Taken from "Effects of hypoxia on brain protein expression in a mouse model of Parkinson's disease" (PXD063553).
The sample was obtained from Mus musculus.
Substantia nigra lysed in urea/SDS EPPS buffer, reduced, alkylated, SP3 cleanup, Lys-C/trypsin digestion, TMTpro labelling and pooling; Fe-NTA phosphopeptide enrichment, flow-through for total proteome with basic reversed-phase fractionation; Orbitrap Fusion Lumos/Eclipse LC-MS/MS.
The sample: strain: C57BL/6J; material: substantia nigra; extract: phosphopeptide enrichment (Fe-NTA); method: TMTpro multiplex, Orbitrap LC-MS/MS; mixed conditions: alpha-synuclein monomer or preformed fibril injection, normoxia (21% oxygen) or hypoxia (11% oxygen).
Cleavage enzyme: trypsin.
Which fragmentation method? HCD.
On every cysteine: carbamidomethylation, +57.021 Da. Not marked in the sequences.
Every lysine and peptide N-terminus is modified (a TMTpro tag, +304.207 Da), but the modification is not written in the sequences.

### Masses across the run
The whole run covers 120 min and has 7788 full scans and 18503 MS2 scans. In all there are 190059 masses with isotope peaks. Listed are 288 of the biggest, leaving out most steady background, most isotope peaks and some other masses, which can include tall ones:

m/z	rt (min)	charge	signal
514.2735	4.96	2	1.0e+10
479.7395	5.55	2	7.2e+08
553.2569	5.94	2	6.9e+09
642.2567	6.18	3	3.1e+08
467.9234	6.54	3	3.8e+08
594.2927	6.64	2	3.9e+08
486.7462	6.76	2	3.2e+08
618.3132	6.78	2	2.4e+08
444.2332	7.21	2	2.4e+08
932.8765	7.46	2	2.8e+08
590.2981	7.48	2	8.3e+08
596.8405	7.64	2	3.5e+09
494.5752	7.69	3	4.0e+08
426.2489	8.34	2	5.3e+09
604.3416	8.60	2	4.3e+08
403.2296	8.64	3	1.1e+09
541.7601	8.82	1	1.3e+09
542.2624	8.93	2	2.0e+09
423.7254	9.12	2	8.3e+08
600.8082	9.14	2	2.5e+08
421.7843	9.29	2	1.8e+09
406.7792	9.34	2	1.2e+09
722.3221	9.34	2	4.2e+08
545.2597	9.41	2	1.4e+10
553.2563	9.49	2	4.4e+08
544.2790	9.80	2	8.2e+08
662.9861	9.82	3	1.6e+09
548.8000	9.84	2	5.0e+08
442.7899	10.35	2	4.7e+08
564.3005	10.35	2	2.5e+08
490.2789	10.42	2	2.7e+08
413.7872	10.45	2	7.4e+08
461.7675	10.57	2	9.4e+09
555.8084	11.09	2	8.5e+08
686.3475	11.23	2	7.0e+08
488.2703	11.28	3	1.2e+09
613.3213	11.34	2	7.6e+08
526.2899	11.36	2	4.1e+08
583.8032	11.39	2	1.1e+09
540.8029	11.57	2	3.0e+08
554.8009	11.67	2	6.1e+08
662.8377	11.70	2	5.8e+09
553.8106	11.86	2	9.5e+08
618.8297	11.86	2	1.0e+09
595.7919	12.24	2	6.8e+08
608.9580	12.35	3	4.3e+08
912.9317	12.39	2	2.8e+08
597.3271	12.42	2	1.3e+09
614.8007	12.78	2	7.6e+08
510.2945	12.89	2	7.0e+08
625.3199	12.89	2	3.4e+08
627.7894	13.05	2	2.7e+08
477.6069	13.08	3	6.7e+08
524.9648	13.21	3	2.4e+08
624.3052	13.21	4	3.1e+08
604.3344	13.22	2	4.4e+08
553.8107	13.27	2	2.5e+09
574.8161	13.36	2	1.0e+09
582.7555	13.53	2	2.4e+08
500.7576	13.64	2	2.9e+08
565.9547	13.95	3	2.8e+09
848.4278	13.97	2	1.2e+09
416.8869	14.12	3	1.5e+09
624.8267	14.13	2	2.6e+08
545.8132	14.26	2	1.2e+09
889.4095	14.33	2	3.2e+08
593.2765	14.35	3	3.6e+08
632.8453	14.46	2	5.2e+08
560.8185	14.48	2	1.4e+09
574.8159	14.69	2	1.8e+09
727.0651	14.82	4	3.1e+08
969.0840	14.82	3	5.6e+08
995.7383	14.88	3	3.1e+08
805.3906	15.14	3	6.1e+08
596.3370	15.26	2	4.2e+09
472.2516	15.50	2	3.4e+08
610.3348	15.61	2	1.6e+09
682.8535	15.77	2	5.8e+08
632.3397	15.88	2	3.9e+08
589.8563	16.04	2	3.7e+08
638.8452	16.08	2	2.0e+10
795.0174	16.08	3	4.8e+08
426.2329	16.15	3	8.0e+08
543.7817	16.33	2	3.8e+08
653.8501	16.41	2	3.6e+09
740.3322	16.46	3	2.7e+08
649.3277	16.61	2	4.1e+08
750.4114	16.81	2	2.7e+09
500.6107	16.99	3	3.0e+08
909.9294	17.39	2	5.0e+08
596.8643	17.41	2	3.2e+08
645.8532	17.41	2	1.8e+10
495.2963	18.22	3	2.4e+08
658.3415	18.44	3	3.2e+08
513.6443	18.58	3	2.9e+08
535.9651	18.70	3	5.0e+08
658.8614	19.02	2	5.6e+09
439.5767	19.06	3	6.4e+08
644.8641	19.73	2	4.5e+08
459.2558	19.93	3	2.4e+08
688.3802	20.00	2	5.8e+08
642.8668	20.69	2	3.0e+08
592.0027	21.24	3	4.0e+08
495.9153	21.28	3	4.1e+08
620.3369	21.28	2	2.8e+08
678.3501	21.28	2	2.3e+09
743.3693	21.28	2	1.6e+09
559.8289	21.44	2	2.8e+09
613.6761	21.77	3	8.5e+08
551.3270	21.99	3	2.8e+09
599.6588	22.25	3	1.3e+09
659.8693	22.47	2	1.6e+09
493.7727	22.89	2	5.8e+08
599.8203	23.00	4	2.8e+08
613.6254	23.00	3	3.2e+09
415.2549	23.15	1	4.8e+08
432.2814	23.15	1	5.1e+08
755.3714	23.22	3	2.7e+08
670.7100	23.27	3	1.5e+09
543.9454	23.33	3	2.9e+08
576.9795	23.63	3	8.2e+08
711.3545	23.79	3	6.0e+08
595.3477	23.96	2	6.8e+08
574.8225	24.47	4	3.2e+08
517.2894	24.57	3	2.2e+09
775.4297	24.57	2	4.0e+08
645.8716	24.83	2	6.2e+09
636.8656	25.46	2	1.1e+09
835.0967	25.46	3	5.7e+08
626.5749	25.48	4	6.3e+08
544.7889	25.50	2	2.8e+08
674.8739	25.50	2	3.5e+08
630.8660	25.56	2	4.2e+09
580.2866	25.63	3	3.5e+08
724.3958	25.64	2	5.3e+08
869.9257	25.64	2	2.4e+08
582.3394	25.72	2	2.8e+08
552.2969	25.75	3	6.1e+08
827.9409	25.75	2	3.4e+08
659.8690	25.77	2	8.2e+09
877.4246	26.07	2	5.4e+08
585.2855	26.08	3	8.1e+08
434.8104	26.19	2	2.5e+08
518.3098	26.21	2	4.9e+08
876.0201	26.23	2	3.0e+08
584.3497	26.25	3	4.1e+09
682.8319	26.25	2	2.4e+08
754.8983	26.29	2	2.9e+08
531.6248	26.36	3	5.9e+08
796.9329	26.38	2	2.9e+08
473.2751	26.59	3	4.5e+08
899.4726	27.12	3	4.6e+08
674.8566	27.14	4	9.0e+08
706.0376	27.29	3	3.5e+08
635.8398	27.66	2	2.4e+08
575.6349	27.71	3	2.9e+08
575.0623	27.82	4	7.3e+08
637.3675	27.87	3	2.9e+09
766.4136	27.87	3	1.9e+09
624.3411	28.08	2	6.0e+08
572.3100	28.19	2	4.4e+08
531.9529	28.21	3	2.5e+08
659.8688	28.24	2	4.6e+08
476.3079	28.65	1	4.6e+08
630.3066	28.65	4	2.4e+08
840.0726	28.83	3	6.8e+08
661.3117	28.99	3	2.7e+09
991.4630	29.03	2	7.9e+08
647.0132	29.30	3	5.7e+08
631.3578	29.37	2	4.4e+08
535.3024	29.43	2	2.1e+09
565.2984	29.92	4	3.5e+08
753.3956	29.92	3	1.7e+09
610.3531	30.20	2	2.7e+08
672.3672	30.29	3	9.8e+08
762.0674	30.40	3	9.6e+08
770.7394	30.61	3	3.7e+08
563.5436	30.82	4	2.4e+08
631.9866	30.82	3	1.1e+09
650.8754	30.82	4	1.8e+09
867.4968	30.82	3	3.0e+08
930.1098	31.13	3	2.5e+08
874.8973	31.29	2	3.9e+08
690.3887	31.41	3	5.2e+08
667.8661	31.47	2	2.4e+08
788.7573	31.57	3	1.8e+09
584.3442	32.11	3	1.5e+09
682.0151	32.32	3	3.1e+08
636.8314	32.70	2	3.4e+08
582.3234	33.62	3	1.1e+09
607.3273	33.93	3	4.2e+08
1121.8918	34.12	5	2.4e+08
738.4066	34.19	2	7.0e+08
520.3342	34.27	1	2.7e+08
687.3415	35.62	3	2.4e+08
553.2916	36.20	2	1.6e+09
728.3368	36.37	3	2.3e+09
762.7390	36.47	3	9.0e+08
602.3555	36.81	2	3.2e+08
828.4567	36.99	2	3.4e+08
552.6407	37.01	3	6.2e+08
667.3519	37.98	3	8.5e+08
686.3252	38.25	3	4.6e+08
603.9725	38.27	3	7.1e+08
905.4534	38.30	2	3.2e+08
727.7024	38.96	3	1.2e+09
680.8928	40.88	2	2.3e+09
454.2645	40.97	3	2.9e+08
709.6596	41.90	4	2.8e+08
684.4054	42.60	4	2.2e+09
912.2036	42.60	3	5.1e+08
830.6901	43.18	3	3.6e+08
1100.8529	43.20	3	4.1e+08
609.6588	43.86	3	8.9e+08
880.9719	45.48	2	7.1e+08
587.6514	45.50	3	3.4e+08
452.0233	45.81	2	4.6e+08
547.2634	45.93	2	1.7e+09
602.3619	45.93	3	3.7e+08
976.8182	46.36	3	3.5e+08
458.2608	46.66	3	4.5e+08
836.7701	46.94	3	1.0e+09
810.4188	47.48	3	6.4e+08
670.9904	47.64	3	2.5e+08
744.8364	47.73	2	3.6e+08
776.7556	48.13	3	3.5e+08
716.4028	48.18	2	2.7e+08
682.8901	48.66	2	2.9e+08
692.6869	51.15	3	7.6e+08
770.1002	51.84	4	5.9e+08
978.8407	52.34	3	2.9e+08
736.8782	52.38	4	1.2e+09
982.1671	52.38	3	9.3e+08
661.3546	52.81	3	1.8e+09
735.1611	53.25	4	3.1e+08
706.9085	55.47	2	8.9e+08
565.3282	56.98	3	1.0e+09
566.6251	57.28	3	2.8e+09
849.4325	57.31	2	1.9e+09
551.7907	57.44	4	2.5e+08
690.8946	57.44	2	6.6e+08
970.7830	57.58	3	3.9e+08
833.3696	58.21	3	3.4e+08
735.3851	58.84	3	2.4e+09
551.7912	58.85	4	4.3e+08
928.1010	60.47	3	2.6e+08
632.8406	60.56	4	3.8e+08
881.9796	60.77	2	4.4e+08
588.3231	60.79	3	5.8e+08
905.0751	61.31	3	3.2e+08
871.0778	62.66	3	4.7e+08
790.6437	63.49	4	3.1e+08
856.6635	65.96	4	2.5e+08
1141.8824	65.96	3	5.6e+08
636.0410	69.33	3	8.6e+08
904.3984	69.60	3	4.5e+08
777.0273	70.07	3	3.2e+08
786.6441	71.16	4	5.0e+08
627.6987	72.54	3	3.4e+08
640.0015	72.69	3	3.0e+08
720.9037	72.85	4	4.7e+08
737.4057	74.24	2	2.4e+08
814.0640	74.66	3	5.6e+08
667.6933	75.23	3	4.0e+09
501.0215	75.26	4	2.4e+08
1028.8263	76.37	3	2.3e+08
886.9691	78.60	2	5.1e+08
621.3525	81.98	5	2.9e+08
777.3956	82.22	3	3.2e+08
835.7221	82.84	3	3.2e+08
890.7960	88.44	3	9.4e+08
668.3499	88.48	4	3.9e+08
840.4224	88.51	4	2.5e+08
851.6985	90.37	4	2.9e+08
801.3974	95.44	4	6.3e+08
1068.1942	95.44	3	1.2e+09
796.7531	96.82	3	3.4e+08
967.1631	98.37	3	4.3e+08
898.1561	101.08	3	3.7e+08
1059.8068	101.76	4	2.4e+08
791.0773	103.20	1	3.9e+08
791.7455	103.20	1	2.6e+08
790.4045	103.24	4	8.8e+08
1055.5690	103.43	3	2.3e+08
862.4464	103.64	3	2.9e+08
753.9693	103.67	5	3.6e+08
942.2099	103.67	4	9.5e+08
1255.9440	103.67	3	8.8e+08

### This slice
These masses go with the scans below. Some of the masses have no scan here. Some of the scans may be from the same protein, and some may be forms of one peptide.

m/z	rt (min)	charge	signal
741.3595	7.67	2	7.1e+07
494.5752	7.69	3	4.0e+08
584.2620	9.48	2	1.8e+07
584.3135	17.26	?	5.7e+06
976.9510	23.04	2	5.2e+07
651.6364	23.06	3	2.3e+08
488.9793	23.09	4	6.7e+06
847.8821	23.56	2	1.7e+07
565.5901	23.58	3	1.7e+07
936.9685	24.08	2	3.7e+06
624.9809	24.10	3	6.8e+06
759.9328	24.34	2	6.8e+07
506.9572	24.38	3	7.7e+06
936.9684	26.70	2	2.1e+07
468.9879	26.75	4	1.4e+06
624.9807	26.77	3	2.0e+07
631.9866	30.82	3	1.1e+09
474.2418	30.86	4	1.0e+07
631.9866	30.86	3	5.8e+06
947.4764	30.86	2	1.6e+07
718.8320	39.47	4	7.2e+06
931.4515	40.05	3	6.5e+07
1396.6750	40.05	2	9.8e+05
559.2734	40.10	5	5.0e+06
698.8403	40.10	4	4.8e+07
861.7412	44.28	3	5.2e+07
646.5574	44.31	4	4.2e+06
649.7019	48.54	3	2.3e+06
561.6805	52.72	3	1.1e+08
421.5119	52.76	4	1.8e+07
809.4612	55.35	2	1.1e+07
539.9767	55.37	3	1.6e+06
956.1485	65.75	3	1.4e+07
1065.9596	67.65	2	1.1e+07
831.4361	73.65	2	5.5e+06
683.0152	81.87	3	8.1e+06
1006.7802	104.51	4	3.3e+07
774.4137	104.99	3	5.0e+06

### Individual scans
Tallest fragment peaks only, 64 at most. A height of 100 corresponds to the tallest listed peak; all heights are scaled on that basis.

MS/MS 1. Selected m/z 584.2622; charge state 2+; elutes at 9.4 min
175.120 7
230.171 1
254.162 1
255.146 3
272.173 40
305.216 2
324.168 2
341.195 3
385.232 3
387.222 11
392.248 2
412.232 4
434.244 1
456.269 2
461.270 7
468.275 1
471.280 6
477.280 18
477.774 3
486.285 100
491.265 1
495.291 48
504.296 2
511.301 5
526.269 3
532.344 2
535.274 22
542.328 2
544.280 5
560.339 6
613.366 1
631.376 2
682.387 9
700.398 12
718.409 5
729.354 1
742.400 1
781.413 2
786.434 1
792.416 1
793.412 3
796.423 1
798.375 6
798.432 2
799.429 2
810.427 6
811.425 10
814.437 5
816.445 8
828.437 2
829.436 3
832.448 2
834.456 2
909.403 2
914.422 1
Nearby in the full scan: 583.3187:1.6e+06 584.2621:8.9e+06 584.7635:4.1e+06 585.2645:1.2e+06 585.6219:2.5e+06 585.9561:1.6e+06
Matched peaks:
175.120	y1
272.173	y2
392.248	b1
729.354	b4
254.162	y2-H2O
255.146	y2-NH3
341.195	y3-H3PO4
412.232	y4-H3PO4
511.301	y5-H3PO4
461.270	b2-H3PO4
560.339	b3-H3PO4
631.376	b4-H3PO4
798.375	b5-H3PO4
535.274	precursor-H3PO4^2
305.216	tag ion
Proposed sequence: SS[+79.9663]VAS[+79.9663]PR
Certainty: strong

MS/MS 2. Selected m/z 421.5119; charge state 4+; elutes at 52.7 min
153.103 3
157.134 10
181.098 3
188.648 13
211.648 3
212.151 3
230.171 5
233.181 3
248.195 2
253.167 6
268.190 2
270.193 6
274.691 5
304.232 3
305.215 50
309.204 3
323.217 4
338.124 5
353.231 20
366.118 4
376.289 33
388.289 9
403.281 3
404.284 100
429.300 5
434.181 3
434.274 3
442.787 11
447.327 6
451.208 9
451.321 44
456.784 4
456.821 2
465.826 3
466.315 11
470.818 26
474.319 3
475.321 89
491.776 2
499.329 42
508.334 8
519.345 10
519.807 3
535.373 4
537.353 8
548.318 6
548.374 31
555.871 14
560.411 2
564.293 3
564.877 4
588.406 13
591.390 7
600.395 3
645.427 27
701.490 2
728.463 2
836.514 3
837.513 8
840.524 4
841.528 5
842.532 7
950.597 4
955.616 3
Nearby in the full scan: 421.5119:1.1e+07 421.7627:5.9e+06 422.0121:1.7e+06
Matched peaks:
451.321	y1
548.374	y2
274.691	y2^2
645.427	y3
323.217	y3^2
491.776	y5^2
548.318	y6^2
404.284	b1
475.321	b2
588.406	b3
701.490	b4
429.300	b5^2
519.807	b6^2
728.463	y4-H3PO4
442.787	y5-H3PO4^2
499.329	y6-H3PO4^2
555.871	y7-H3PO4^2
591.390	y8-H3PO4^2
470.818	b6-H3PO4^2
519.345	b7-H3PO4^2
376.289	a1
447.327	a2
560.411	a3
270.193	internal-IR
338.124	internal-RT[+79.9663]
451.208	internal-IRT[+79.9663]
564.293	internal-IIRT[+79.9663]
305.215	tag ion
Proposed sequence: VAIIRT[+79.9663]PPK
Certainty: very strong

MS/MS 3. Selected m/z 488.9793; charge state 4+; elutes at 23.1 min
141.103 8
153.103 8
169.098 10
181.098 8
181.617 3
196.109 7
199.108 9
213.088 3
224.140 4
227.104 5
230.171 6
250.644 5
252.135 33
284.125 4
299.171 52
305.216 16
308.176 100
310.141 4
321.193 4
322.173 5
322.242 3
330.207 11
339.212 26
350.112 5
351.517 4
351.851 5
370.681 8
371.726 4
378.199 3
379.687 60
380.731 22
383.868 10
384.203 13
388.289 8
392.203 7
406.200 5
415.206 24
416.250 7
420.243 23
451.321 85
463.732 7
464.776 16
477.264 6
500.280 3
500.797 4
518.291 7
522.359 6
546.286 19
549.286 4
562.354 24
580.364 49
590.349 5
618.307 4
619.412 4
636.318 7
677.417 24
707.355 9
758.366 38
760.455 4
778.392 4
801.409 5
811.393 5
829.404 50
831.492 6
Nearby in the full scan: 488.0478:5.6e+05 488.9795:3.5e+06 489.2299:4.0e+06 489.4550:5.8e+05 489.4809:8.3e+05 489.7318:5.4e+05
Matched peaks:
451.321	y1
580.364	y2
677.417	y3
339.212	y3^2
549.286	y7^2
420.243	b1
477.264	b2
562.354	y2-H2O
330.207	y3-H2O^2
760.455	y4-H3PO4
380.731	y4-H3PO4^2
831.492	y5-H3PO4
416.250	y5-H3PO4^2
464.776	y6-H3PO4^2
546.286	b3-H3PO4
758.366	b5-H3PO4
829.404	b6-H3PO4
141.103	internal-AP-CO
169.098	internal-AP
199.108	internal-PE-CO
213.088	internal-PD
227.104	internal-PE
284.125	internal-PDA
350.112	internal-PAT[+79.9663]
305.216	tag ion
Proposed sequence: DGS[+79.9663]PDAPAT[+79.9663]PEK
Certainty: very strong

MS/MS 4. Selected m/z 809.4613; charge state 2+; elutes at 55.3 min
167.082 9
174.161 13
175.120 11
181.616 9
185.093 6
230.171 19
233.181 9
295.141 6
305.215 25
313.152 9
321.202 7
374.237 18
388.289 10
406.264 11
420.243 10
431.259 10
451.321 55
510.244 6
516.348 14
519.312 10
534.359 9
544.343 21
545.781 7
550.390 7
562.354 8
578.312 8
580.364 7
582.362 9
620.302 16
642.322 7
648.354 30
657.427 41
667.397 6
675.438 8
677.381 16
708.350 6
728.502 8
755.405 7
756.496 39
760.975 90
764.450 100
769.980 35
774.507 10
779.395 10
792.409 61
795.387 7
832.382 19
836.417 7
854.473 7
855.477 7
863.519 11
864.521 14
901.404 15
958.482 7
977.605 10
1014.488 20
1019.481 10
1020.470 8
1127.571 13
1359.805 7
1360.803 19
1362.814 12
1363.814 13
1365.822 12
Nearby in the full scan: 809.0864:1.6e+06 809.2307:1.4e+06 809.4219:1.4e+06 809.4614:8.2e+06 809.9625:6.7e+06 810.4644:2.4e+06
Matched peaks:
451.321	y1
580.364	y2
667.397	y3
764.450	y4
863.519	y5
642.322	b3
755.405	b4
854.473	b5
562.354	y2-H2O
431.259	b2-H3PO4
544.343	b3-H3PO4
657.427	b4-H3PO4
756.496	b5-H3PO4
305.215	tag ion
855.477	b5 M+1
Proposed sequence: S[+79.9663]GILVPSEK
Certainty: very strong

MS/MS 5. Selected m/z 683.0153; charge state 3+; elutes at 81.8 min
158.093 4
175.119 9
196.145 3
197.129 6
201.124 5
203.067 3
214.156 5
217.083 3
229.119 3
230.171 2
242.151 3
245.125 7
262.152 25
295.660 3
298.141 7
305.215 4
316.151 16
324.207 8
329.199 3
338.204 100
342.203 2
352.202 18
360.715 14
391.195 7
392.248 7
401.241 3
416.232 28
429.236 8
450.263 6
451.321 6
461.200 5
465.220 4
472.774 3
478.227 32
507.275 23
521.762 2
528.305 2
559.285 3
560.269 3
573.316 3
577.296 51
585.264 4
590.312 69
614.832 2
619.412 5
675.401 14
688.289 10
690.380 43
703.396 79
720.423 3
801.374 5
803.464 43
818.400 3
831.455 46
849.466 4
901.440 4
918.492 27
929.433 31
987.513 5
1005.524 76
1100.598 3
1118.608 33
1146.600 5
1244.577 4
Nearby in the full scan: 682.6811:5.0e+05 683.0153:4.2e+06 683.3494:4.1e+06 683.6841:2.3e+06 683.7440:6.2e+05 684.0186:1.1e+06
Matched peaks:
175.119	y1
262.152	y2
391.195	y3
478.227	y4
577.296	y5
690.380	y6
803.464	y7
918.492	y8
1005.524	y9
1118.608	y10
392.248	b1
507.275	b2
688.289	b3
801.374	b4
929.433	b5
1244.577	b8
158.093	y1-NH3
245.125	y2-NH3
461.200	y4-NH3
559.285	y5-H2O
560.269	y5-NH3
987.513	y9-H2O
1100.598	y10-H2O
614.832	y11-H2O^2
590.312	b3-H3PO4
703.396	b4-H3PO4
831.455	b5-H3PO4
1146.600	b8-H3PO4
901.440	a5
201.124	internal-IS
203.067	internal-SD
214.156	internal-LQ-CO
217.083	internal-SE
229.119	internal-DL
242.151	internal-LQ
298.141	internal-ISD-H2O
316.151	internal-ISD
342.203	internal-DLL
429.236	internal-ISDL
305.215	tag ion
Proposed sequence: SDT[+79.9663]LQISDLLVSESR
Certainty: very strong

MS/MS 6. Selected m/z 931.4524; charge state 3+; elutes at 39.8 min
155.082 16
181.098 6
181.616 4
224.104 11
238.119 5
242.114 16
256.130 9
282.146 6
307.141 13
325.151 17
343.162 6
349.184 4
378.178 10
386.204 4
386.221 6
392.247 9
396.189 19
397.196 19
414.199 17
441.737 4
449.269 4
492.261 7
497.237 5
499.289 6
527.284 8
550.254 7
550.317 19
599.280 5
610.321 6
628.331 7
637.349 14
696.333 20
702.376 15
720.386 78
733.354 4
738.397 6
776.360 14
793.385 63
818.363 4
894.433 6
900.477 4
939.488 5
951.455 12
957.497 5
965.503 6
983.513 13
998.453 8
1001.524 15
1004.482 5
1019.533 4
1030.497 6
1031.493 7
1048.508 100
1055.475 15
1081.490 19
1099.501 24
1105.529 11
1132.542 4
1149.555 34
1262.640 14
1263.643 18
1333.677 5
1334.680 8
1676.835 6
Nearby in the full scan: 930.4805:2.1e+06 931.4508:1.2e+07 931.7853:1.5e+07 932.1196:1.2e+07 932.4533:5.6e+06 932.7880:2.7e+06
Matched peaks:
349.184	y3
599.280	y5
696.333	y6
793.385	y7
397.196	y7^2
894.433	y8
951.455	y9
1048.508	y10
1149.555	y11
1262.640	y12
1333.677	y13
392.247	b1
449.269	b2
550.317	b3
637.349	b4
818.363	b5
776.360	y7-NH3
1030.497	y10-H2O
720.386	b5-H3PO4
998.453	b7-H2O
1019.533	b8-H3PO4
1099.501	b8-H2O
155.082	internal-PG
224.104	internal-PGS-H2O
238.119	internal-TPG-H2O
242.114	internal-PGS
256.130	internal-TPG
282.146	internal-PPS
343.162	internal-TPGS
414.199	internal-PGSTA
527.284	internal-PGSTAI
1031.493	y10-H2O M+1
1263.643	y12 M+1
1334.680	y13 M+1
Proposed sequence: SGTST[+79.9663]PTTPGSTAITPGTPPSYSSR
Certainty: weak
Not ruled out: SGTSTPT[+79.9663]TPGSTAITPGTPPSYSSR (very weak); SGTSTPTT[+79.9663]PGSTAITPGTPPSYSSR (very weak)
The site of the modification is ambiguous.

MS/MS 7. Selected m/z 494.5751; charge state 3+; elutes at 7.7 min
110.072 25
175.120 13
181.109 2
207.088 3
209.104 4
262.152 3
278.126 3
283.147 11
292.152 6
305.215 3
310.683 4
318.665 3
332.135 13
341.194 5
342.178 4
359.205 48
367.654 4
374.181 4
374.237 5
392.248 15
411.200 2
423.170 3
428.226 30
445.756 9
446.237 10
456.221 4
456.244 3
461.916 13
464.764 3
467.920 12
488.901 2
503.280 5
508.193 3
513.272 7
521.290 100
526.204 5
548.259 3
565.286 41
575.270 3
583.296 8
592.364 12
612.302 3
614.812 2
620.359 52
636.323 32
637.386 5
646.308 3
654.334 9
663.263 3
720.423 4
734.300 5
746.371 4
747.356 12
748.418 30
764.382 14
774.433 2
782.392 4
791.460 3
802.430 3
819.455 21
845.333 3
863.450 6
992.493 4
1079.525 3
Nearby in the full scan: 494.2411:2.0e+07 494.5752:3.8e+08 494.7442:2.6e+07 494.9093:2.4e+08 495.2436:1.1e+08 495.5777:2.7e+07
Matched peaks:
175.120	y1
262.152	y2
359.205	y3
526.204	y4
663.263	y5
332.135	y5^2
734.300	y6
367.654	y6^2
392.248	b1
521.290	b2
620.359	b3
748.418	b4
819.455	b5
341.194	y3-H2O
342.178	y3-NH3
428.226	y4-H3PO4
508.193	y4-H2O
565.286	y5-H3PO4
283.147	y5-H3PO4^2
636.323	y6-H3PO4
318.665	y6-H3PO4^2
764.382	y7-H3PO4
845.333	y7-NH3
423.170	y7-NH3^2
863.450	y8-H3PO4
992.493	y9-H3PO4
503.280	b2-H2O
802.430	b5-NH3
513.272	b7-H3PO4^2
592.364	a3
720.423	a4
791.460	a5
461.916	precursor-H3PO4^3
488.901	precursor-NH3^3
181.109	internal-AH-CO
209.104	internal-AH
110.072	H immonium
305.215	tag ion
Proposed sequence: SEVQAHS[+79.9663]PSR
Certainty: very strong

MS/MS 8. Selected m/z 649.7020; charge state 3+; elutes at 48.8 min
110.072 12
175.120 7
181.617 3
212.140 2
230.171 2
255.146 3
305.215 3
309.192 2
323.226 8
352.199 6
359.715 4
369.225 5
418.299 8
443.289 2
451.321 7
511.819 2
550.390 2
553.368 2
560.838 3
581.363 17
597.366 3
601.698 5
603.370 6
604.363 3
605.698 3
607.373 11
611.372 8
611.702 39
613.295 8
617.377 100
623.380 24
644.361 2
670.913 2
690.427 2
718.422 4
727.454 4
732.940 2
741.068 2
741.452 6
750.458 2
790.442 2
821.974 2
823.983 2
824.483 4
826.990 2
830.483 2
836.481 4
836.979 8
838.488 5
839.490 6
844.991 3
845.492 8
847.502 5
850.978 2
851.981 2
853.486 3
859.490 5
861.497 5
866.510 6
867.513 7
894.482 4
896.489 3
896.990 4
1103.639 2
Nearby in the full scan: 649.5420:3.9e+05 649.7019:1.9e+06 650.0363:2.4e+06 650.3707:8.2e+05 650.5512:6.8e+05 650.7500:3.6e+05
Matched peaks:
175.120	y1
369.225	y3
866.510	y8
511.819	y9^2
255.146	y2-NH3
352.199	y3-NH3
617.377	b3-H3PO4
309.192	b3-H3PO4^2
305.215	tag ion
Proposed sequence: RSS[+79.9663]LPRPSSILPPR
Certainty: weak
Not ruled out: RS[+79.9663]SLPRPSSILPPR (very weak)
The site of the modification is ambiguous.

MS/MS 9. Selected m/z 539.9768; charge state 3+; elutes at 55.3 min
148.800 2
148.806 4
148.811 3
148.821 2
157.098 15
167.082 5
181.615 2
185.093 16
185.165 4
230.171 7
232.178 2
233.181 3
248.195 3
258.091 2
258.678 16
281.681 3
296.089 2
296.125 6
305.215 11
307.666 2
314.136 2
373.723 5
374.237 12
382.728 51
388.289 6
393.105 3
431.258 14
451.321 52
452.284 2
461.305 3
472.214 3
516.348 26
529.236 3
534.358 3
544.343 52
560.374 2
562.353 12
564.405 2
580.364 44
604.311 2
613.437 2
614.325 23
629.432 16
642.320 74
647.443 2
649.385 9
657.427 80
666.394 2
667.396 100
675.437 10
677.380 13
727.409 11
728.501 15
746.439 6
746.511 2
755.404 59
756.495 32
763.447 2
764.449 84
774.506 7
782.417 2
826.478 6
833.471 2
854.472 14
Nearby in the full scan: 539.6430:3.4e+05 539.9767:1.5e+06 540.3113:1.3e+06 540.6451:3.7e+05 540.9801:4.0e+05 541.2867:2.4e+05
The same neutral mass as scan 4, at another charge and at about the same time. Recurring here: scan 4's b3, b4, b5, y1, y2, y3 and y4.
Matched peaks:
451.321	y1
580.364	y2
667.396	y3
764.449	y4
382.728	y4^2
472.214	b1
529.236	b2
642.320	b3
755.404	b4
854.472	b5
562.353	y2-H2O
281.681	y2-H2O^2
649.385	y3-H2O
746.439	y4-H2O
373.723	y4-H2O^2
431.258	b2-H3PO4
544.343	b3-H3PO4
657.427	b4-H3PO4
756.495	b5-H3PO4
614.325	a3
727.409	a4
826.478	a5
157.098	internal-PS-CO
167.082	internal-PS-H2O
185.093	internal-PS
296.125	internal-PSE-H2O
314.136	internal-PSE
305.215	tag ion
Proposed sequence: S[+79.9663]GILVPSEK
Certainty: very strong

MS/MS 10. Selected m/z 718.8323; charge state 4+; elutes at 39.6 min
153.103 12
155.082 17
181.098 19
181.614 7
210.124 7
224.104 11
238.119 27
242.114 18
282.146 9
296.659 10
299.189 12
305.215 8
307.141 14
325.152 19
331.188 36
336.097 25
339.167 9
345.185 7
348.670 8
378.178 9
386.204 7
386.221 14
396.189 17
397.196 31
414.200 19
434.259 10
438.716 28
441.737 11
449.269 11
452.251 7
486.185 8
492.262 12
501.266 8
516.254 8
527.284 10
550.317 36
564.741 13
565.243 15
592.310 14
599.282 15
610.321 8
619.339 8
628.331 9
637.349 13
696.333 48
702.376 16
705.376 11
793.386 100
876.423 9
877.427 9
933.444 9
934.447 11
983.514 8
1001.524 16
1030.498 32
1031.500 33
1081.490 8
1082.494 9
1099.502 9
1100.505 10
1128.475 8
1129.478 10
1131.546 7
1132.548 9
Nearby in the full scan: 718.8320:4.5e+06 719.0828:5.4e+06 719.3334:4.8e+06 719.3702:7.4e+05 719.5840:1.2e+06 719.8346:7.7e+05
Matched peaks:
599.282	y5
696.333	y6
348.670	y6^2
793.386	y7
397.196	y7^2
1128.475	y10
564.741	y10^2
449.269	b2
550.317	b3
637.349	b4
876.423	y8-H3PO4
438.716	y8-H3PO4^2
933.444	y9-H3PO4
1030.498	y10-H3PO4
1131.546	y11-H3PO4
619.339	b4-H2O
1099.502	b8-H2O
224.104	internal-PGS-H2O
242.114	internal-PGS
282.146	internal-PPS
336.097	internal-PGT[+79.9663]
414.200	internal-PGSTA
527.284	internal-PGSTAI
305.215	tag ion
565.243	y10^2 M+1
877.427	y8-H3PO4 M+1
934.447	y9-H3PO4 M+1
1031.500	y10-H3PO4 M+1
1100.505	b8-H2O M+1
1129.478	y10 M+1
1132.548	y11-H3PO4 M+1
Proposed sequence: SGTST[+79.9663]PTTPGSTAITPGT[+79.9663]PPSYSSR
Certainty: moderate
Not ruled out: SGTSTPTT[+79.9663]PGSTAITPGT[+79.9663]PPSYSSR (very weak)
The site of the modification is ambiguous.

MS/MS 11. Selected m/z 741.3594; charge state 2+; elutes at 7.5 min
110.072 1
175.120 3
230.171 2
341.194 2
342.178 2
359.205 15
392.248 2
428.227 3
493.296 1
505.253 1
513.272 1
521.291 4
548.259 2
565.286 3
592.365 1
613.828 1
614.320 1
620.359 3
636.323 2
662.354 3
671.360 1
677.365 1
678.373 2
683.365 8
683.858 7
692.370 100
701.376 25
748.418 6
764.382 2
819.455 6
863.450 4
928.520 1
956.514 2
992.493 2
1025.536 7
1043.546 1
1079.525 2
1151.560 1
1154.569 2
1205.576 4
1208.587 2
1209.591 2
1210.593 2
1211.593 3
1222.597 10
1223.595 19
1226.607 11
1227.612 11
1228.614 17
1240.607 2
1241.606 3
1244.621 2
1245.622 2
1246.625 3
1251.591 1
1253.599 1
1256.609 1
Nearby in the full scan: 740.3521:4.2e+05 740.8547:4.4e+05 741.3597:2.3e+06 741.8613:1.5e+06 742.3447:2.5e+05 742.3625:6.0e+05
Same neutral mass as scan 7, at another charge and at about the same time. The peaks in common include that scan's b1, b2, b3, b4, b5, y1 and y3.
Matched peaks:
175.120	y1
359.205	y3
392.248	b1
521.291	b2
620.359	b3
748.418	b4
819.455	b5
956.514	b6
341.194	y3-H2O
342.178	y3-NH3
428.227	y4-H3PO4
565.286	y5-H3PO4
636.323	y6-H3PO4
764.382	y7-H3PO4
863.450	y8-H3PO4
992.493	y9-H3PO4
1025.536	b7-H3PO4
513.272	b7-H3PO4^2
493.296	a2
592.365	a3
928.520	a6
692.370	precursor-H3PO4^2
110.072	H immonium
Proposed sequence: SEVQAHS[+79.9663]PSR
Certainty: very strong

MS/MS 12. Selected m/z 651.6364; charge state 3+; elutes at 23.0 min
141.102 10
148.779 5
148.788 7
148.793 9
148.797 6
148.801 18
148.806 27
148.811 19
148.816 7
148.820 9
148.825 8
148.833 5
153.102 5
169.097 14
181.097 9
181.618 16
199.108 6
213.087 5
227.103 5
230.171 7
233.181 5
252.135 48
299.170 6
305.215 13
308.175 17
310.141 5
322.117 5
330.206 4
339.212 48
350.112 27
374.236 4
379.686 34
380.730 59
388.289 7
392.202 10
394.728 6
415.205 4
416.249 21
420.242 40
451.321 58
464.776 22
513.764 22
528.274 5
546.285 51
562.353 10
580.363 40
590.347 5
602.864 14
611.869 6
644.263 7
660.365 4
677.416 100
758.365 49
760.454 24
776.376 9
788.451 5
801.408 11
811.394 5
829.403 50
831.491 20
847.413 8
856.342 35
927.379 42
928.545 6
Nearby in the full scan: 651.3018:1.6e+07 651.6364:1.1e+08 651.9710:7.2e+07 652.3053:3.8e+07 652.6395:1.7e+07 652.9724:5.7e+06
The same neutral mass as scan 3, at another charge and at about the same time. The peaks in common include that scan's b1, y1, y2, y3 and y3^2.
Matched peaks:
451.321	y1
580.363	y2
677.416	y3
339.212	y3^2
513.764	y6^2
420.242	b1
644.263	b3
856.342	b5
927.379	b6
562.353	y2-H2O
330.206	y3-H2O^2
760.454	y4-H3PO4
380.730	y4-H3PO4^2
831.491	y5-H3PO4
416.249	y5-H3PO4^2
928.545	y6-H3PO4
464.776	y6-H3PO4^2
546.285	b3-H3PO4
758.365	b5-H3PO4
829.403	b6-H3PO4
141.102	internal-AP-CO
169.097	internal-AP
199.108	internal-PE-CO
213.087	internal-PD
227.103	internal-PE
350.112	internal-PAT[+79.9663]
305.215	tag ion
Proposed sequence: DGS[+79.9663]PDAPAT[+79.9663]PEK
Certainty: very strong

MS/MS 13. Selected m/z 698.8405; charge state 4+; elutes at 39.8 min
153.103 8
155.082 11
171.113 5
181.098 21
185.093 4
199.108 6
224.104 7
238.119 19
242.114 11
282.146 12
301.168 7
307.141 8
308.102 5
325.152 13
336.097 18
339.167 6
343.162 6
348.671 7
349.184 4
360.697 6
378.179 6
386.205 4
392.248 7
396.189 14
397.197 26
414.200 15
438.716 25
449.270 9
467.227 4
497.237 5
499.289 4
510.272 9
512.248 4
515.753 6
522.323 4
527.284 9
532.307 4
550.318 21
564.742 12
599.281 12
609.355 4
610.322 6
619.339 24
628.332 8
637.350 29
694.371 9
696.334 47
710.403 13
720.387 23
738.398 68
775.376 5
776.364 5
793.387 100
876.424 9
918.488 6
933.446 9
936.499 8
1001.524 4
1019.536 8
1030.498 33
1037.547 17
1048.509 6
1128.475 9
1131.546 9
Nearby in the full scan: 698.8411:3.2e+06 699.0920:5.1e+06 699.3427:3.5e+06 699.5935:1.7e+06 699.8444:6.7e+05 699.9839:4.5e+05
Matched peaks:
349.184	y3
512.248	y4
599.281	y5
696.334	y6
348.671	y6^2
793.387	y7
397.197	y7^2
1128.475	y10
564.742	y10^2
392.248	b1
449.270	b2
550.318	b3
637.350	b4
738.398	b5
936.499	b7
1037.547	b8
775.376	y7-H2O
776.364	y7-NH3
876.424	y8-H3PO4
438.716	y8-H3PO4^2
933.446	y9-H3PO4
467.227	y9-H3PO4^2
1030.498	y10-H3PO4
515.753	y10-H3PO4^2
1131.546	y11-H3PO4
532.307	b3-H2O
619.339	b4-H2O
720.387	b5-H2O
918.488	b7-H2O
1019.536	b8-H2O
522.323	a3
609.355	a4
710.403	a5
155.082	internal-PG
171.113	internal-TP-CO
181.098	internal-TP-H2O
185.093	internal-PS
199.108	internal-TP
224.104	internal-PGS-H2O
242.114	internal-PGS
282.146	internal-PPS
336.097	internal-PGT[+79.9663]
343.162	internal-TPGS
414.200	internal-PGSTA
527.284	internal-PGSTAI
Proposed sequence: SGTSTPTTPGSTAITPGT[+79.9663]PPSYSSR
Certainty: very strong

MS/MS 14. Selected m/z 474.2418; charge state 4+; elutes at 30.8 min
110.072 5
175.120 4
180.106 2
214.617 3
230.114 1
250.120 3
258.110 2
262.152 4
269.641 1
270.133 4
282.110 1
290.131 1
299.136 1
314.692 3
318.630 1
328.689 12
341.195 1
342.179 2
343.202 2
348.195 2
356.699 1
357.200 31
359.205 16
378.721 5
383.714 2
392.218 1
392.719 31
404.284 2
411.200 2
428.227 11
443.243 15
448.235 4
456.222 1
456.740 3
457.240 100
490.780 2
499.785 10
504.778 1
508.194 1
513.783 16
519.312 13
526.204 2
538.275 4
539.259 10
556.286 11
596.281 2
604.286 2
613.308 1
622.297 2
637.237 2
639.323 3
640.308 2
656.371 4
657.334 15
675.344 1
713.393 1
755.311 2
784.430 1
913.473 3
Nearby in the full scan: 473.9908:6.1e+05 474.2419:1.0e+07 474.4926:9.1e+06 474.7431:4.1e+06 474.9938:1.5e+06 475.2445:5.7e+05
Matched peaks:
175.120	y1
262.152	y2
359.205	y3
180.106	y3^2
526.204	y4
755.311	y6
404.284	b1
519.312	b2
656.371	b3
328.689	b3^2
713.393	b4
357.200	b4^2
784.430	b5
392.719	b5^2
913.473	b6
457.240	b6^2
513.783	b7^2
341.195	y3-H2O
342.179	y3-NH3
428.227	y4-H3PO4
508.194	y4-H2O
214.617	y4-H3PO4^2
556.286	y5-H3PO4
637.237	y5-NH3
318.630	y5-H2O^2
657.334	y6-H3PO4
348.195	b4-H2O^2
383.714	b5-H2O^2
448.235	b6-H2O^2
504.778	b7-H2O^2
230.114	internal-TQ
258.110	internal-GAE
110.072	H immonium
Proposed sequence: VDHGAEIITQS[+79.9663]PSR
Certainty: very strong

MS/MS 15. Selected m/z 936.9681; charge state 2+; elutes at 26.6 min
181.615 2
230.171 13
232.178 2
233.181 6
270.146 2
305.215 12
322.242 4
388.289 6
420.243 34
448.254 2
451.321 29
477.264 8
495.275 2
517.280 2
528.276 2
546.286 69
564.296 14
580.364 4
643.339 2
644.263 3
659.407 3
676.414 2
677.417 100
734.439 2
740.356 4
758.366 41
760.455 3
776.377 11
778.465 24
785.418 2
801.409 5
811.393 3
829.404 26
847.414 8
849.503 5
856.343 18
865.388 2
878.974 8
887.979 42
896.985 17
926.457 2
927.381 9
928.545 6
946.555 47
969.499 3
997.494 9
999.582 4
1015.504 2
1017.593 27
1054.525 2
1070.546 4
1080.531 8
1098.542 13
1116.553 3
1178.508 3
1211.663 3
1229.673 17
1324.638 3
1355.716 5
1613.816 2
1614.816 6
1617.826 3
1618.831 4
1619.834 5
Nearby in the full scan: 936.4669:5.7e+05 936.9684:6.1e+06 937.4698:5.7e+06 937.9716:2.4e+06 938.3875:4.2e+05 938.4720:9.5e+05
Against scan 12, this peptide measures about 79.97 Da lighter. The peaks in common include that scan's b1, b3, b5, b6, y1, y2 and y3.
Matched peaks:
451.321	y1
580.364	y2
677.417	y3
778.465	y4
849.503	y5
946.555	y6
1017.593	y7
1229.673	y9
420.243	b1
477.264	b2
644.263	b3
856.343	b5
927.381	b6
659.407	y3-H2O
760.455	y4-H2O
928.545	y6-H2O
999.582	y7-H2O
1211.663	y9-H2O
1355.716	y11-H3PO4
546.286	b3-H3PO4
643.339	b4-H3PO4
758.366	b5-H3PO4
829.404	b6-H3PO4
926.457	b7-H3PO4
997.494	b8-H3PO4
1098.542	b9-H3PO4
1178.508	b9-H2O
1324.638	b11-H3PO4
887.979	precursor-H3PO4^2
270.146	internal-PAT
305.215	tag ion
Proposed sequence: DGS[+79.9663]PDAPATPEK
Certainty: very strong

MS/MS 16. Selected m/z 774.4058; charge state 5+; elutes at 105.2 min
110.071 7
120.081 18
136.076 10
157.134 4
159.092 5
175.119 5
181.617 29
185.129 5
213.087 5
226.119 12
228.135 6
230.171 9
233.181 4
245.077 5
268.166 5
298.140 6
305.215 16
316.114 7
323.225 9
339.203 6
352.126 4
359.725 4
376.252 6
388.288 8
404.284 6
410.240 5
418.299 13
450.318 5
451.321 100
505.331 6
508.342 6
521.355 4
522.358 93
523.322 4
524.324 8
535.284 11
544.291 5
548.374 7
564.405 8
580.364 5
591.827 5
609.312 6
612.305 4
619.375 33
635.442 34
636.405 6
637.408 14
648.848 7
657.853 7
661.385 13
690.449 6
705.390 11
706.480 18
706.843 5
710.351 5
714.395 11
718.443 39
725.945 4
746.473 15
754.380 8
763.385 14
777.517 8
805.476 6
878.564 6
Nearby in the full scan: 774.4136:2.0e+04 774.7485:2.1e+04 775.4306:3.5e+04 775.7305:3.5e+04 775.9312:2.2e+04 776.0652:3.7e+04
Matched peaks:
451.321	y1
522.358	y2
635.442	y3
706.480	y4
777.517	y5
878.564	y6
418.299	b1
505.331	b2
619.375	b3
718.443	b4
805.476	b5
690.449	a4
157.134	internal-LA-CO
185.129	internal-LA
226.119	internal-PQ
228.135	internal-IN
245.077	internal-ED
316.114	internal-AED
339.203	internal-PQL
410.240	internal-PQLA
305.215	tag ion
Proposed sequence: LSNVSS[+79.9663]SGS[+79.9663]INLLESPQLATLAEDVTAALAK
Certainty: very weak
Not ruled out: LSNVSS[+79.9663]S[+79.9663]GSINLLESPQLATLAEDVTAALAK (very weak); LSNVSSS[+79.9663]GS[+79.9663]INLLESPQLATLAEDVTAALAK (very weak)
The site of the modification is ambiguous.

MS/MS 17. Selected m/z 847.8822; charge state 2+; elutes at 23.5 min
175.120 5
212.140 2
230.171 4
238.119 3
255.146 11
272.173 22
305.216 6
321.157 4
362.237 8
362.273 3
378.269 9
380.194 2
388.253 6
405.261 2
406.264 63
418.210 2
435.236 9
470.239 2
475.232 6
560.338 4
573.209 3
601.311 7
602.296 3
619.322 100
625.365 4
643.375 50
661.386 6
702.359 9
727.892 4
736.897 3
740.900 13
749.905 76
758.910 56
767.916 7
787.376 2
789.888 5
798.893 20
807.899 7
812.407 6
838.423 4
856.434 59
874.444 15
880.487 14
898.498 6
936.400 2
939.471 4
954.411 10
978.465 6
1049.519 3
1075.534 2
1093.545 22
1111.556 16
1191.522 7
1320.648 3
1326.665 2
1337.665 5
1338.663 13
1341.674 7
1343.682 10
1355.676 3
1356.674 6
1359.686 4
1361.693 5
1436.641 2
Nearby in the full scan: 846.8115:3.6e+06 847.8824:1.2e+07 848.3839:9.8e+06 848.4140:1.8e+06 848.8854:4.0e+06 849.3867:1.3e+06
Matched peaks:
175.120	y1
272.173	y2
435.236	y3
619.322	y5
954.411	y8
406.264	b1
560.338	b3
255.146	y2-NH3
418.210	y3-NH3
601.311	y5-H2O
602.296	y5-NH3
702.359	y6-H3PO4
380.194	y7-H3PO4^2
856.434	y8-H3PO4
936.400	y8-H2O
1191.522	y11-H3PO4
643.375	b4-H3PO4
978.465	b7-H3PO4
378.269	a1
798.893	precursor-H3PO4^2
305.216	tag ion
Proposed sequence: TPGT[+79.9663]PGT[+79.9663]PSYPR
Certainty: very strong

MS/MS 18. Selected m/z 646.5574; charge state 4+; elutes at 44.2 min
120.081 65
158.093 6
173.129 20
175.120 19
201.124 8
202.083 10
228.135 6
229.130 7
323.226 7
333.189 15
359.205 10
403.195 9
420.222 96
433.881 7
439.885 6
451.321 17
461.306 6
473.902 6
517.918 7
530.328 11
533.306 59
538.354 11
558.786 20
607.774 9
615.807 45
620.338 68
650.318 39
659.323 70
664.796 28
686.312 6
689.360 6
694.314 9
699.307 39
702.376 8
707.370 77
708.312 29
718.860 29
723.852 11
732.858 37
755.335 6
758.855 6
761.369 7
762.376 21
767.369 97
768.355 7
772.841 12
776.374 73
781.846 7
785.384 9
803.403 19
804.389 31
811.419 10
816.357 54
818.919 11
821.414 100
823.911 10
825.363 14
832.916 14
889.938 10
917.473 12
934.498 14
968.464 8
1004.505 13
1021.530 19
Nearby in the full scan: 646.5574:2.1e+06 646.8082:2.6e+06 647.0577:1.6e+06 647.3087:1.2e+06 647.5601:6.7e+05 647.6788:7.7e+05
Matched peaks:
175.120	y1
333.189	y3
420.222	y4
533.306	y5
620.338	y6
707.370	y7
821.414	y8
934.498	y9
1021.530	y10
461.306	b2
607.774	b8^2
664.796	b9^2
708.312	b10^2
781.846	b11^2
825.363	b12^2
158.093	y1-NH3
229.130	y2-NH3
403.195	y4-NH3
689.360	y7-H2O
803.403	y8-H2O
804.389	y8-NH3
917.473	y9-NH3
1004.505	y10-NH3
530.328	b3-H3PO4
702.376	b5-H3PO4
558.786	b8-H3PO4^2
615.807	b9-H3PO4^2
659.323	b10-H3PO4^2
699.307	b10-H2O^2
732.858	b11-H3PO4^2
772.841	b11-H2O^2
776.374	b12-H3PO4^2
816.357	b12-H2O^2
832.916	b13-H3PO4^2
889.938	b14-H3PO4^2
173.129	internal-SL-CO
201.124	internal-SL
202.083	internal-NS
228.135	internal-LN
120.081	F immonium
Proposed sequence: GVS[+79.9663]GDREENSFSLNSSISSAR
Certainty: very strong

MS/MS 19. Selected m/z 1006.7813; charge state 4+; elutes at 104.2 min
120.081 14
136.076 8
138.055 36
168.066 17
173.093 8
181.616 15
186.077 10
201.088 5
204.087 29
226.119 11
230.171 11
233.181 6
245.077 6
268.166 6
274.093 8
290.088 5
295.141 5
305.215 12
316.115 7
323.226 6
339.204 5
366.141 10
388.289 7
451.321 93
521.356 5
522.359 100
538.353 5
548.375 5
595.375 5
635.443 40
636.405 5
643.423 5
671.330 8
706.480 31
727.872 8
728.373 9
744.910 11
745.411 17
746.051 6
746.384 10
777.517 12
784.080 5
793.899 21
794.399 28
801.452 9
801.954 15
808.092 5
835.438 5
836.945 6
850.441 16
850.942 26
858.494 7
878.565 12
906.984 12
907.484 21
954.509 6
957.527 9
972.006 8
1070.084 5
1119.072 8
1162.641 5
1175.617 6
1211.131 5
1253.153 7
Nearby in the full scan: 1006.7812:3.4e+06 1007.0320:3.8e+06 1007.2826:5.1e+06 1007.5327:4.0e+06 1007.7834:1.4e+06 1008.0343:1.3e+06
Matched peaks:
451.321	y1
522.359	y2
635.443	y3
706.480	y4
777.517	y5
878.565	y6
954.509	b5
793.899	b12^2
850.441	b13^2
906.984	b14^2
643.423	b3-H3PO4
671.330	b10-H2O^2
727.872	b11-H2O^2
744.910	b12-H3PO4^2
801.452	b13-H3PO4^2
173.093	internal-AT
201.088	internal-AE
226.119	internal-PQ
245.077	internal-ED
316.115	internal-AED
339.204	internal-PQL
305.215	tag ion
728.373	b11-H2O^2 M+1
745.411	b12-H3PO4^2 M+1
794.399	b12^2 M+1
801.954	b13-H3PO4^2 M+1
850.942	b13^2 M+1
907.484	b14^2 M+1
Proposed sequence: RLS[+79.9663]NVSSSGSINLLES[+79.9663]PQLATLAEDVTAALAK
Certainty: very weak
Not ruled out: RLSNVSSSGS[+79.9663]INLLES[+79.9663]PQLATLAEDVTAALAK (very weak); RLSNVSSS[+79.9663]GSINLLES[+79.9663]PQLATLAEDVTAALAK (very weak); RLSNVSS[+79.9663]SGSINLLES[+79.9663]PQLATLAEDVTAALAK (very weak)
The site of the modification is ambiguous.

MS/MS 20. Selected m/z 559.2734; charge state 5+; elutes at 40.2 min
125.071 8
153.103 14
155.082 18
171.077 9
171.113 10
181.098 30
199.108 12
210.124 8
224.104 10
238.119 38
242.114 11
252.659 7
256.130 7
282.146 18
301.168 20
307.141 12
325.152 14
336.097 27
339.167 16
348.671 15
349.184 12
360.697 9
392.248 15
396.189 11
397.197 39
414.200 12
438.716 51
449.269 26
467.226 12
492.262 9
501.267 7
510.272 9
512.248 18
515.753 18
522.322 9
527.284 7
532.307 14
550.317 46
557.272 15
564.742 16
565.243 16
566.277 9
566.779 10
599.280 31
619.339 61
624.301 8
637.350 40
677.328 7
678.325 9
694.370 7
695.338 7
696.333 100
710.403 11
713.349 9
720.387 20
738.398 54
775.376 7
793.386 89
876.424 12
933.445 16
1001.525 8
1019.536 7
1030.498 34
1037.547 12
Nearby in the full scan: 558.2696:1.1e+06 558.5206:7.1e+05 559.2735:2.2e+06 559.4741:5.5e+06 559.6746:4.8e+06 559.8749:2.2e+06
The same neutral mass as scan 13, in a different charge state and at about the same time. The peaks in common include scan 13's y3, y4, y5, y6, y6^2, y7, y7^2 and y10^2.
Matched peaks:
349.184	y3
512.248	y4
599.280	y5
696.333	y6
348.671	y6^2
793.386	y7
397.197	y7^2
564.742	y10^2
392.248	b1
449.269	b2
550.317	b3
637.350	b4
738.398	b5
1037.547	b8
678.325	y6-H2O
775.376	y7-H2O
876.424	y8-H3PO4
438.716	y8-H3PO4^2
933.445	y9-H3PO4
467.226	y9-H3PO4^2
1030.498	y10-H3PO4
515.753	y10-H3PO4^2
566.277	y11-H3PO4^2
532.307	b3-H2O
619.339	b4-H2O
720.387	b5-H2O
1019.536	b8-H2O
522.322	a3
710.403	a5
155.082	internal-PG
171.113	internal-TP-CO
181.098	internal-TP-H2O
199.108	internal-TP
224.104	internal-PGS-H2O
238.119	internal-TPG-H2O
242.114	internal-PGS
256.130	internal-TPG
282.146	internal-PPS
336.097	internal-PGT[+79.9663]
414.200	internal-PGSTA
527.284	internal-PGSTAI
565.243	y10^2 M+1
566.779	y11-H3PO4^2 M+1
Proposed sequence: SGTSTPTTPGSTAITPGT[+79.9663]PPSYSSR
Certainty: very strong

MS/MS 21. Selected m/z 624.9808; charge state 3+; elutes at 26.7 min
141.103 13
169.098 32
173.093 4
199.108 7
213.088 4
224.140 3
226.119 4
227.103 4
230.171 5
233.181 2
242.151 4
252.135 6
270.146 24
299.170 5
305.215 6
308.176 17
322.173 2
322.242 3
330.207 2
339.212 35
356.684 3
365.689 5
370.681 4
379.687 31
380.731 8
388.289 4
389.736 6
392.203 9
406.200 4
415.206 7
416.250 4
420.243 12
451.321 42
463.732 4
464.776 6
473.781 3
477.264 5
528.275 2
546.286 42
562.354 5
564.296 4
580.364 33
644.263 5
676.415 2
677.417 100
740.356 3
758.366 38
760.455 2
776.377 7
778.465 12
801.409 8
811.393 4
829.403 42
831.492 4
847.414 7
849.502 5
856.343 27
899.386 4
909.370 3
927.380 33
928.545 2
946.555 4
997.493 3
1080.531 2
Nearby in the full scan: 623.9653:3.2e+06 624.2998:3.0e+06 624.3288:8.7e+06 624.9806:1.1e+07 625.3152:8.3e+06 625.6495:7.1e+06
Same neutral mass as scan 15, in a different charge state and at about the same time. The peaks in common include that scan's b5, b6, y1, y2, y3, y4, y5 and y6.
Matched peaks:
451.321	y1
580.364	y2
677.417	y3
339.212	y3^2
778.465	y4
389.736	y4^2
849.502	y5
946.555	y6
473.781	y6^2
420.243	b1
477.264	b2
644.263	b3
856.343	b5
927.380	b6
562.354	y2-H2O
330.207	y3-H2O^2
760.455	y4-H2O
380.731	y4-H2O^2
831.492	y5-H2O
416.250	y5-H2O^2
928.545	y6-H2O
464.776	y6-H2O^2
546.286	b3-H3PO4
758.366	b5-H3PO4
829.403	b6-H3PO4
909.370	b6-H2O
997.493	b8-H3PO4
899.386	a6
141.103	internal-AP-CO
169.098	internal-AP
173.093	internal-AT
199.108	internal-TP
213.088	internal-PD
227.103	internal-PE
252.135	internal-PAT-H2O
270.146	internal-PAT
305.215	tag ion
Proposed sequence: DGS[+79.9663]PDAPATPEK
Certainty: very strong

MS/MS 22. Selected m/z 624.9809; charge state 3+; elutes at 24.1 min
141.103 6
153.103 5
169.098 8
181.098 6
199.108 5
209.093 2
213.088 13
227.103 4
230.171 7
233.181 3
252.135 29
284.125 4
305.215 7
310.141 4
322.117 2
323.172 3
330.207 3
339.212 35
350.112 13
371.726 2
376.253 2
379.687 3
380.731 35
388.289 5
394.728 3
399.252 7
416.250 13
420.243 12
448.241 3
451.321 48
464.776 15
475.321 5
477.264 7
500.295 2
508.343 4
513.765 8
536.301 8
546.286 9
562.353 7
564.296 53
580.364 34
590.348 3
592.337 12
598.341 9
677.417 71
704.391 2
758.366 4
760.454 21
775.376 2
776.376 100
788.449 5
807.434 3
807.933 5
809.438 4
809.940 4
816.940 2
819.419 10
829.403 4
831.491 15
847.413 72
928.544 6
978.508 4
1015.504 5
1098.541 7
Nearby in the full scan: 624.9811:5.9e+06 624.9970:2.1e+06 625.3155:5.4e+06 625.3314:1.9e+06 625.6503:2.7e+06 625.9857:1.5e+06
The same precursor as scan 21, but 3 min earlier. A modification may sit on another residue here, which would move the fragments between the two sites. The peaks in common include scan 21's b1, b2, y1, y2, y3 and y3^2.
Matched peaks:
451.321	y1
580.364	y2
677.417	y3
339.212	y3^2
513.765	y6^2
420.243	b1
477.264	b2
564.296	b3
776.376	b5
847.413	b6
1015.504	b8
562.353	y2-H2O
330.207	y3-H2O^2
760.454	y4-H3PO4
380.731	y4-H3PO4^2
831.491	y5-H3PO4
416.250	y5-H3PO4^2
928.544	y6-H3PO4
464.776	y6-H3PO4^2
500.295	y7-H3PO4^2
546.286	b3-H2O
758.366	b5-H2O
829.403	b6-H2O
1098.541	b9-H3PO4
536.301	a3
819.419	a6
141.103	internal-AP-CO
169.098	internal-AP
199.108	internal-PE-CO
209.093	internal-PE-H2O
213.088	internal-PD
227.103	internal-PE
284.125	internal-PDA
350.112	internal-PAT[+79.9663]
305.215	tag ion
Proposed sequence: DGSPDAPAT[+79.9663]PEK
Certainty: very strong

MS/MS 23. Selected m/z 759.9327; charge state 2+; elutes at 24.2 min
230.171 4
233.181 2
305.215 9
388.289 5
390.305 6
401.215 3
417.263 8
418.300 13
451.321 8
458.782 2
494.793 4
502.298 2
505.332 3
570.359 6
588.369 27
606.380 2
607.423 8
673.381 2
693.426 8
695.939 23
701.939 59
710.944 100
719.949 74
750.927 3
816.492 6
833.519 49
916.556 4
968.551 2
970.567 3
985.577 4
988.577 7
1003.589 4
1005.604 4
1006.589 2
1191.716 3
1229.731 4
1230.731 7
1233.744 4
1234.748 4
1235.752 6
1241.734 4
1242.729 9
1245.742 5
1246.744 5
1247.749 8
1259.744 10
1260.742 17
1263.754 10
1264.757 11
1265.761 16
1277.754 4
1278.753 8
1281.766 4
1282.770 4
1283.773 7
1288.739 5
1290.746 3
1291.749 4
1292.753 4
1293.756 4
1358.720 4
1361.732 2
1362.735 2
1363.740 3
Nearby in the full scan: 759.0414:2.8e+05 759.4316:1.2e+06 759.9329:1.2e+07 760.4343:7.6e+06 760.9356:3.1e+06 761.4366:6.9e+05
Matched peaks:
451.321	y1
607.423	y2
833.519	y4
417.263	y4^2
418.300	b1
505.332	b2
816.492	y4-NH3
916.556	y5-H3PO4
458.782	y5-H3PO4^2
1003.589	y6-H3PO4
502.298	y6-H3PO4^2
588.369	b3-H3PO4
970.567	b6-H3PO4
390.305	a1
710.944	precursor-H3PO4^2
750.927	precursor-H2O^2
305.215	tag ion
Proposed sequence: IST[+79.9663]PERK
Certainty: very strong

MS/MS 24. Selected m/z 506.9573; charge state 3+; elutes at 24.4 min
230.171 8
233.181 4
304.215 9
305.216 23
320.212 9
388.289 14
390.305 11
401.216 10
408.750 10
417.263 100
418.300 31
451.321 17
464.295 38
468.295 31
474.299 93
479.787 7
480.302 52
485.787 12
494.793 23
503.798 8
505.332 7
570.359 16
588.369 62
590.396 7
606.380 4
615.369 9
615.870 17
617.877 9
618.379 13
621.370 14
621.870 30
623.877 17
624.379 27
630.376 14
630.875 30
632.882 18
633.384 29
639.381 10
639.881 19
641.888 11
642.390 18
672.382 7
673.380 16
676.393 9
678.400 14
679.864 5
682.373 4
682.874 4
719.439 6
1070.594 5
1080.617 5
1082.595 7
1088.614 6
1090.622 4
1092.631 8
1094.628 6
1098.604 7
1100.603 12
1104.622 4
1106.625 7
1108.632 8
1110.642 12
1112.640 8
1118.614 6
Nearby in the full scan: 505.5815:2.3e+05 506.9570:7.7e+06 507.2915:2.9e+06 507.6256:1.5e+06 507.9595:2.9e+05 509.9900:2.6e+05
The same neutral mass as scan 23, in a different charge state and at about the same time. Recurring here: scan 23's b1, b2, y1 and y4^2.
Matched peaks:
451.321	y1
304.215	y2^2
417.263	y4^2
418.300	b1
505.332	b2
590.396	y2-NH3
719.439	y3-NH3
408.750	y4-NH3^2
588.369	b3-H3PO4
485.787	b6-H3PO4^2
390.305	a1
474.299	precursor-H3PO4^3
305.216	tag ion
Proposed sequence: IST[+79.9663]PERK
Certainty: strong

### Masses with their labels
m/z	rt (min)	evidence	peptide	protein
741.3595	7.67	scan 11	SEVQAHS[+79.9663]PSR	Map2
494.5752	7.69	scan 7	SEVQAHS[+79.9663]PSR	Map2
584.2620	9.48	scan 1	SS[+79.9663]VAS[+79.9663]PR	Map2
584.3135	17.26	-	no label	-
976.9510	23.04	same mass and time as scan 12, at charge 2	DGS[+79.9663]PDAPAT[+79.9663]PEK	Map2
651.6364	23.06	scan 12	DGS[+79.9663]PDAPAT[+79.9663]PEK	Map2
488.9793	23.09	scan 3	DGS[+79.9663]PDAPAT[+79.9663]PEK	Map2
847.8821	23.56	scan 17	TPGT[+79.9663]PGT[+79.9663]PSYPR	Map2
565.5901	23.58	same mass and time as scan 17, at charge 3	TPGT[+79.9663]PGT[+79.9663]PSYPR	Map2
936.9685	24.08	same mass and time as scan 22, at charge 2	DGSPDAPAT[+79.9663]PEK	Map2
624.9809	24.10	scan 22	DGSPDAPAT[+79.9663]PEK	Map2
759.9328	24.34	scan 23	IST[+79.9663]PERK	Map2
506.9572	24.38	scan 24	IST[+79.9663]PERK	Map2
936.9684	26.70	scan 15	DGS[+79.9663]PDAPATPEK	Map2
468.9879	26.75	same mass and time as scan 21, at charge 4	DGS[+79.9663]PDAPATPEK	Map2
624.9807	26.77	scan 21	DGS[+79.9663]PDAPATPEK	Map2
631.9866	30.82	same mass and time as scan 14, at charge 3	VDHGAEIITQS[+79.9663]PSR	Map2
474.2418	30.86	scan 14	VDHGAEIITQS[+79.9663]PSR	Map2
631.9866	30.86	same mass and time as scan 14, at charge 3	VDHGAEIITQS[+79.9663]PSR	Map2
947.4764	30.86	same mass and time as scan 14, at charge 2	VDHGAEIITQS[+79.9663]PSR	Map2
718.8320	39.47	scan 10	SGTST[+79.9663]PTTPGSTAITPGT[+79.9663]PPSYSSR (site uncertain)	Map2
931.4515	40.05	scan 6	SGTST[+79.9663]PTTPGSTAITPGTPPSYSSR (site uncertain)	Map2
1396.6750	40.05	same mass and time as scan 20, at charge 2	SGTSTPTTPGSTAITPGT[+79.9663]PPSYSSR	Map2
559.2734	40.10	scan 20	SGTSTPTTPGSTAITPGT[+79.9663]PPSYSSR	Map2
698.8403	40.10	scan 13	SGTSTPTTPGSTAITPGT[+79.9663]PPSYSSR	Map2
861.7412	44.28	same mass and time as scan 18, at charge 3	GVS[+79.9663]GDREENSFSLNSSISSAR	Map2
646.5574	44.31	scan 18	GVS[+79.9663]GDREENSFSLNSSISSAR	Map2
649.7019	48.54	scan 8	RSS[+79.9663]LPRPSSILPPR (site uncertain)	Map2
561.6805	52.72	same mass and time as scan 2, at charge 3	VAIIRT[+79.9663]PPK	Map2
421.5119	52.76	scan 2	VAIIRT[+79.9663]PPK	Map2
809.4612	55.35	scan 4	S[+79.9663]GILVPSEK	Map2
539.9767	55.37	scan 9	S[+79.9663]GILVPSEK	Map2
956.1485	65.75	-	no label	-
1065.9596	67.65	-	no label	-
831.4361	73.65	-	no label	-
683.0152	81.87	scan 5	SDT[+79.9663]LQISDLLVSESR	Map2
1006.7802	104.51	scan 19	RLS[+79.9663]NVSSSGSINLLES[+79.9663]PQLATLAEDVTAALAK (only a guess)	Map2, if the peptide is right
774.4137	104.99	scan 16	LSNVSS[+79.9663]SGS[+79.9663]INLLESPQLATLAEDVTAALAK (only a guess)	Map2, if the peptide is right

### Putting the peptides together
- Scans 1, 2, 3, 4, 5, 6, 7, 8, 9, 10, 11, 12, 13, 14, 15, 17, 18, 20, 21, 22, 23 and 24: 12 peptides of Microtubule-associated protein 2 (Map2, P20357). These scans cover residues 1258-1272, 1350-1361, 1443-1449, 1479-1488, 1543-1556, 1558-1578, 1592-1628, 1635-1643, 1645-1653 and 1773-1793 of its 1828 residues. Scans 16 and 19 may belong here too.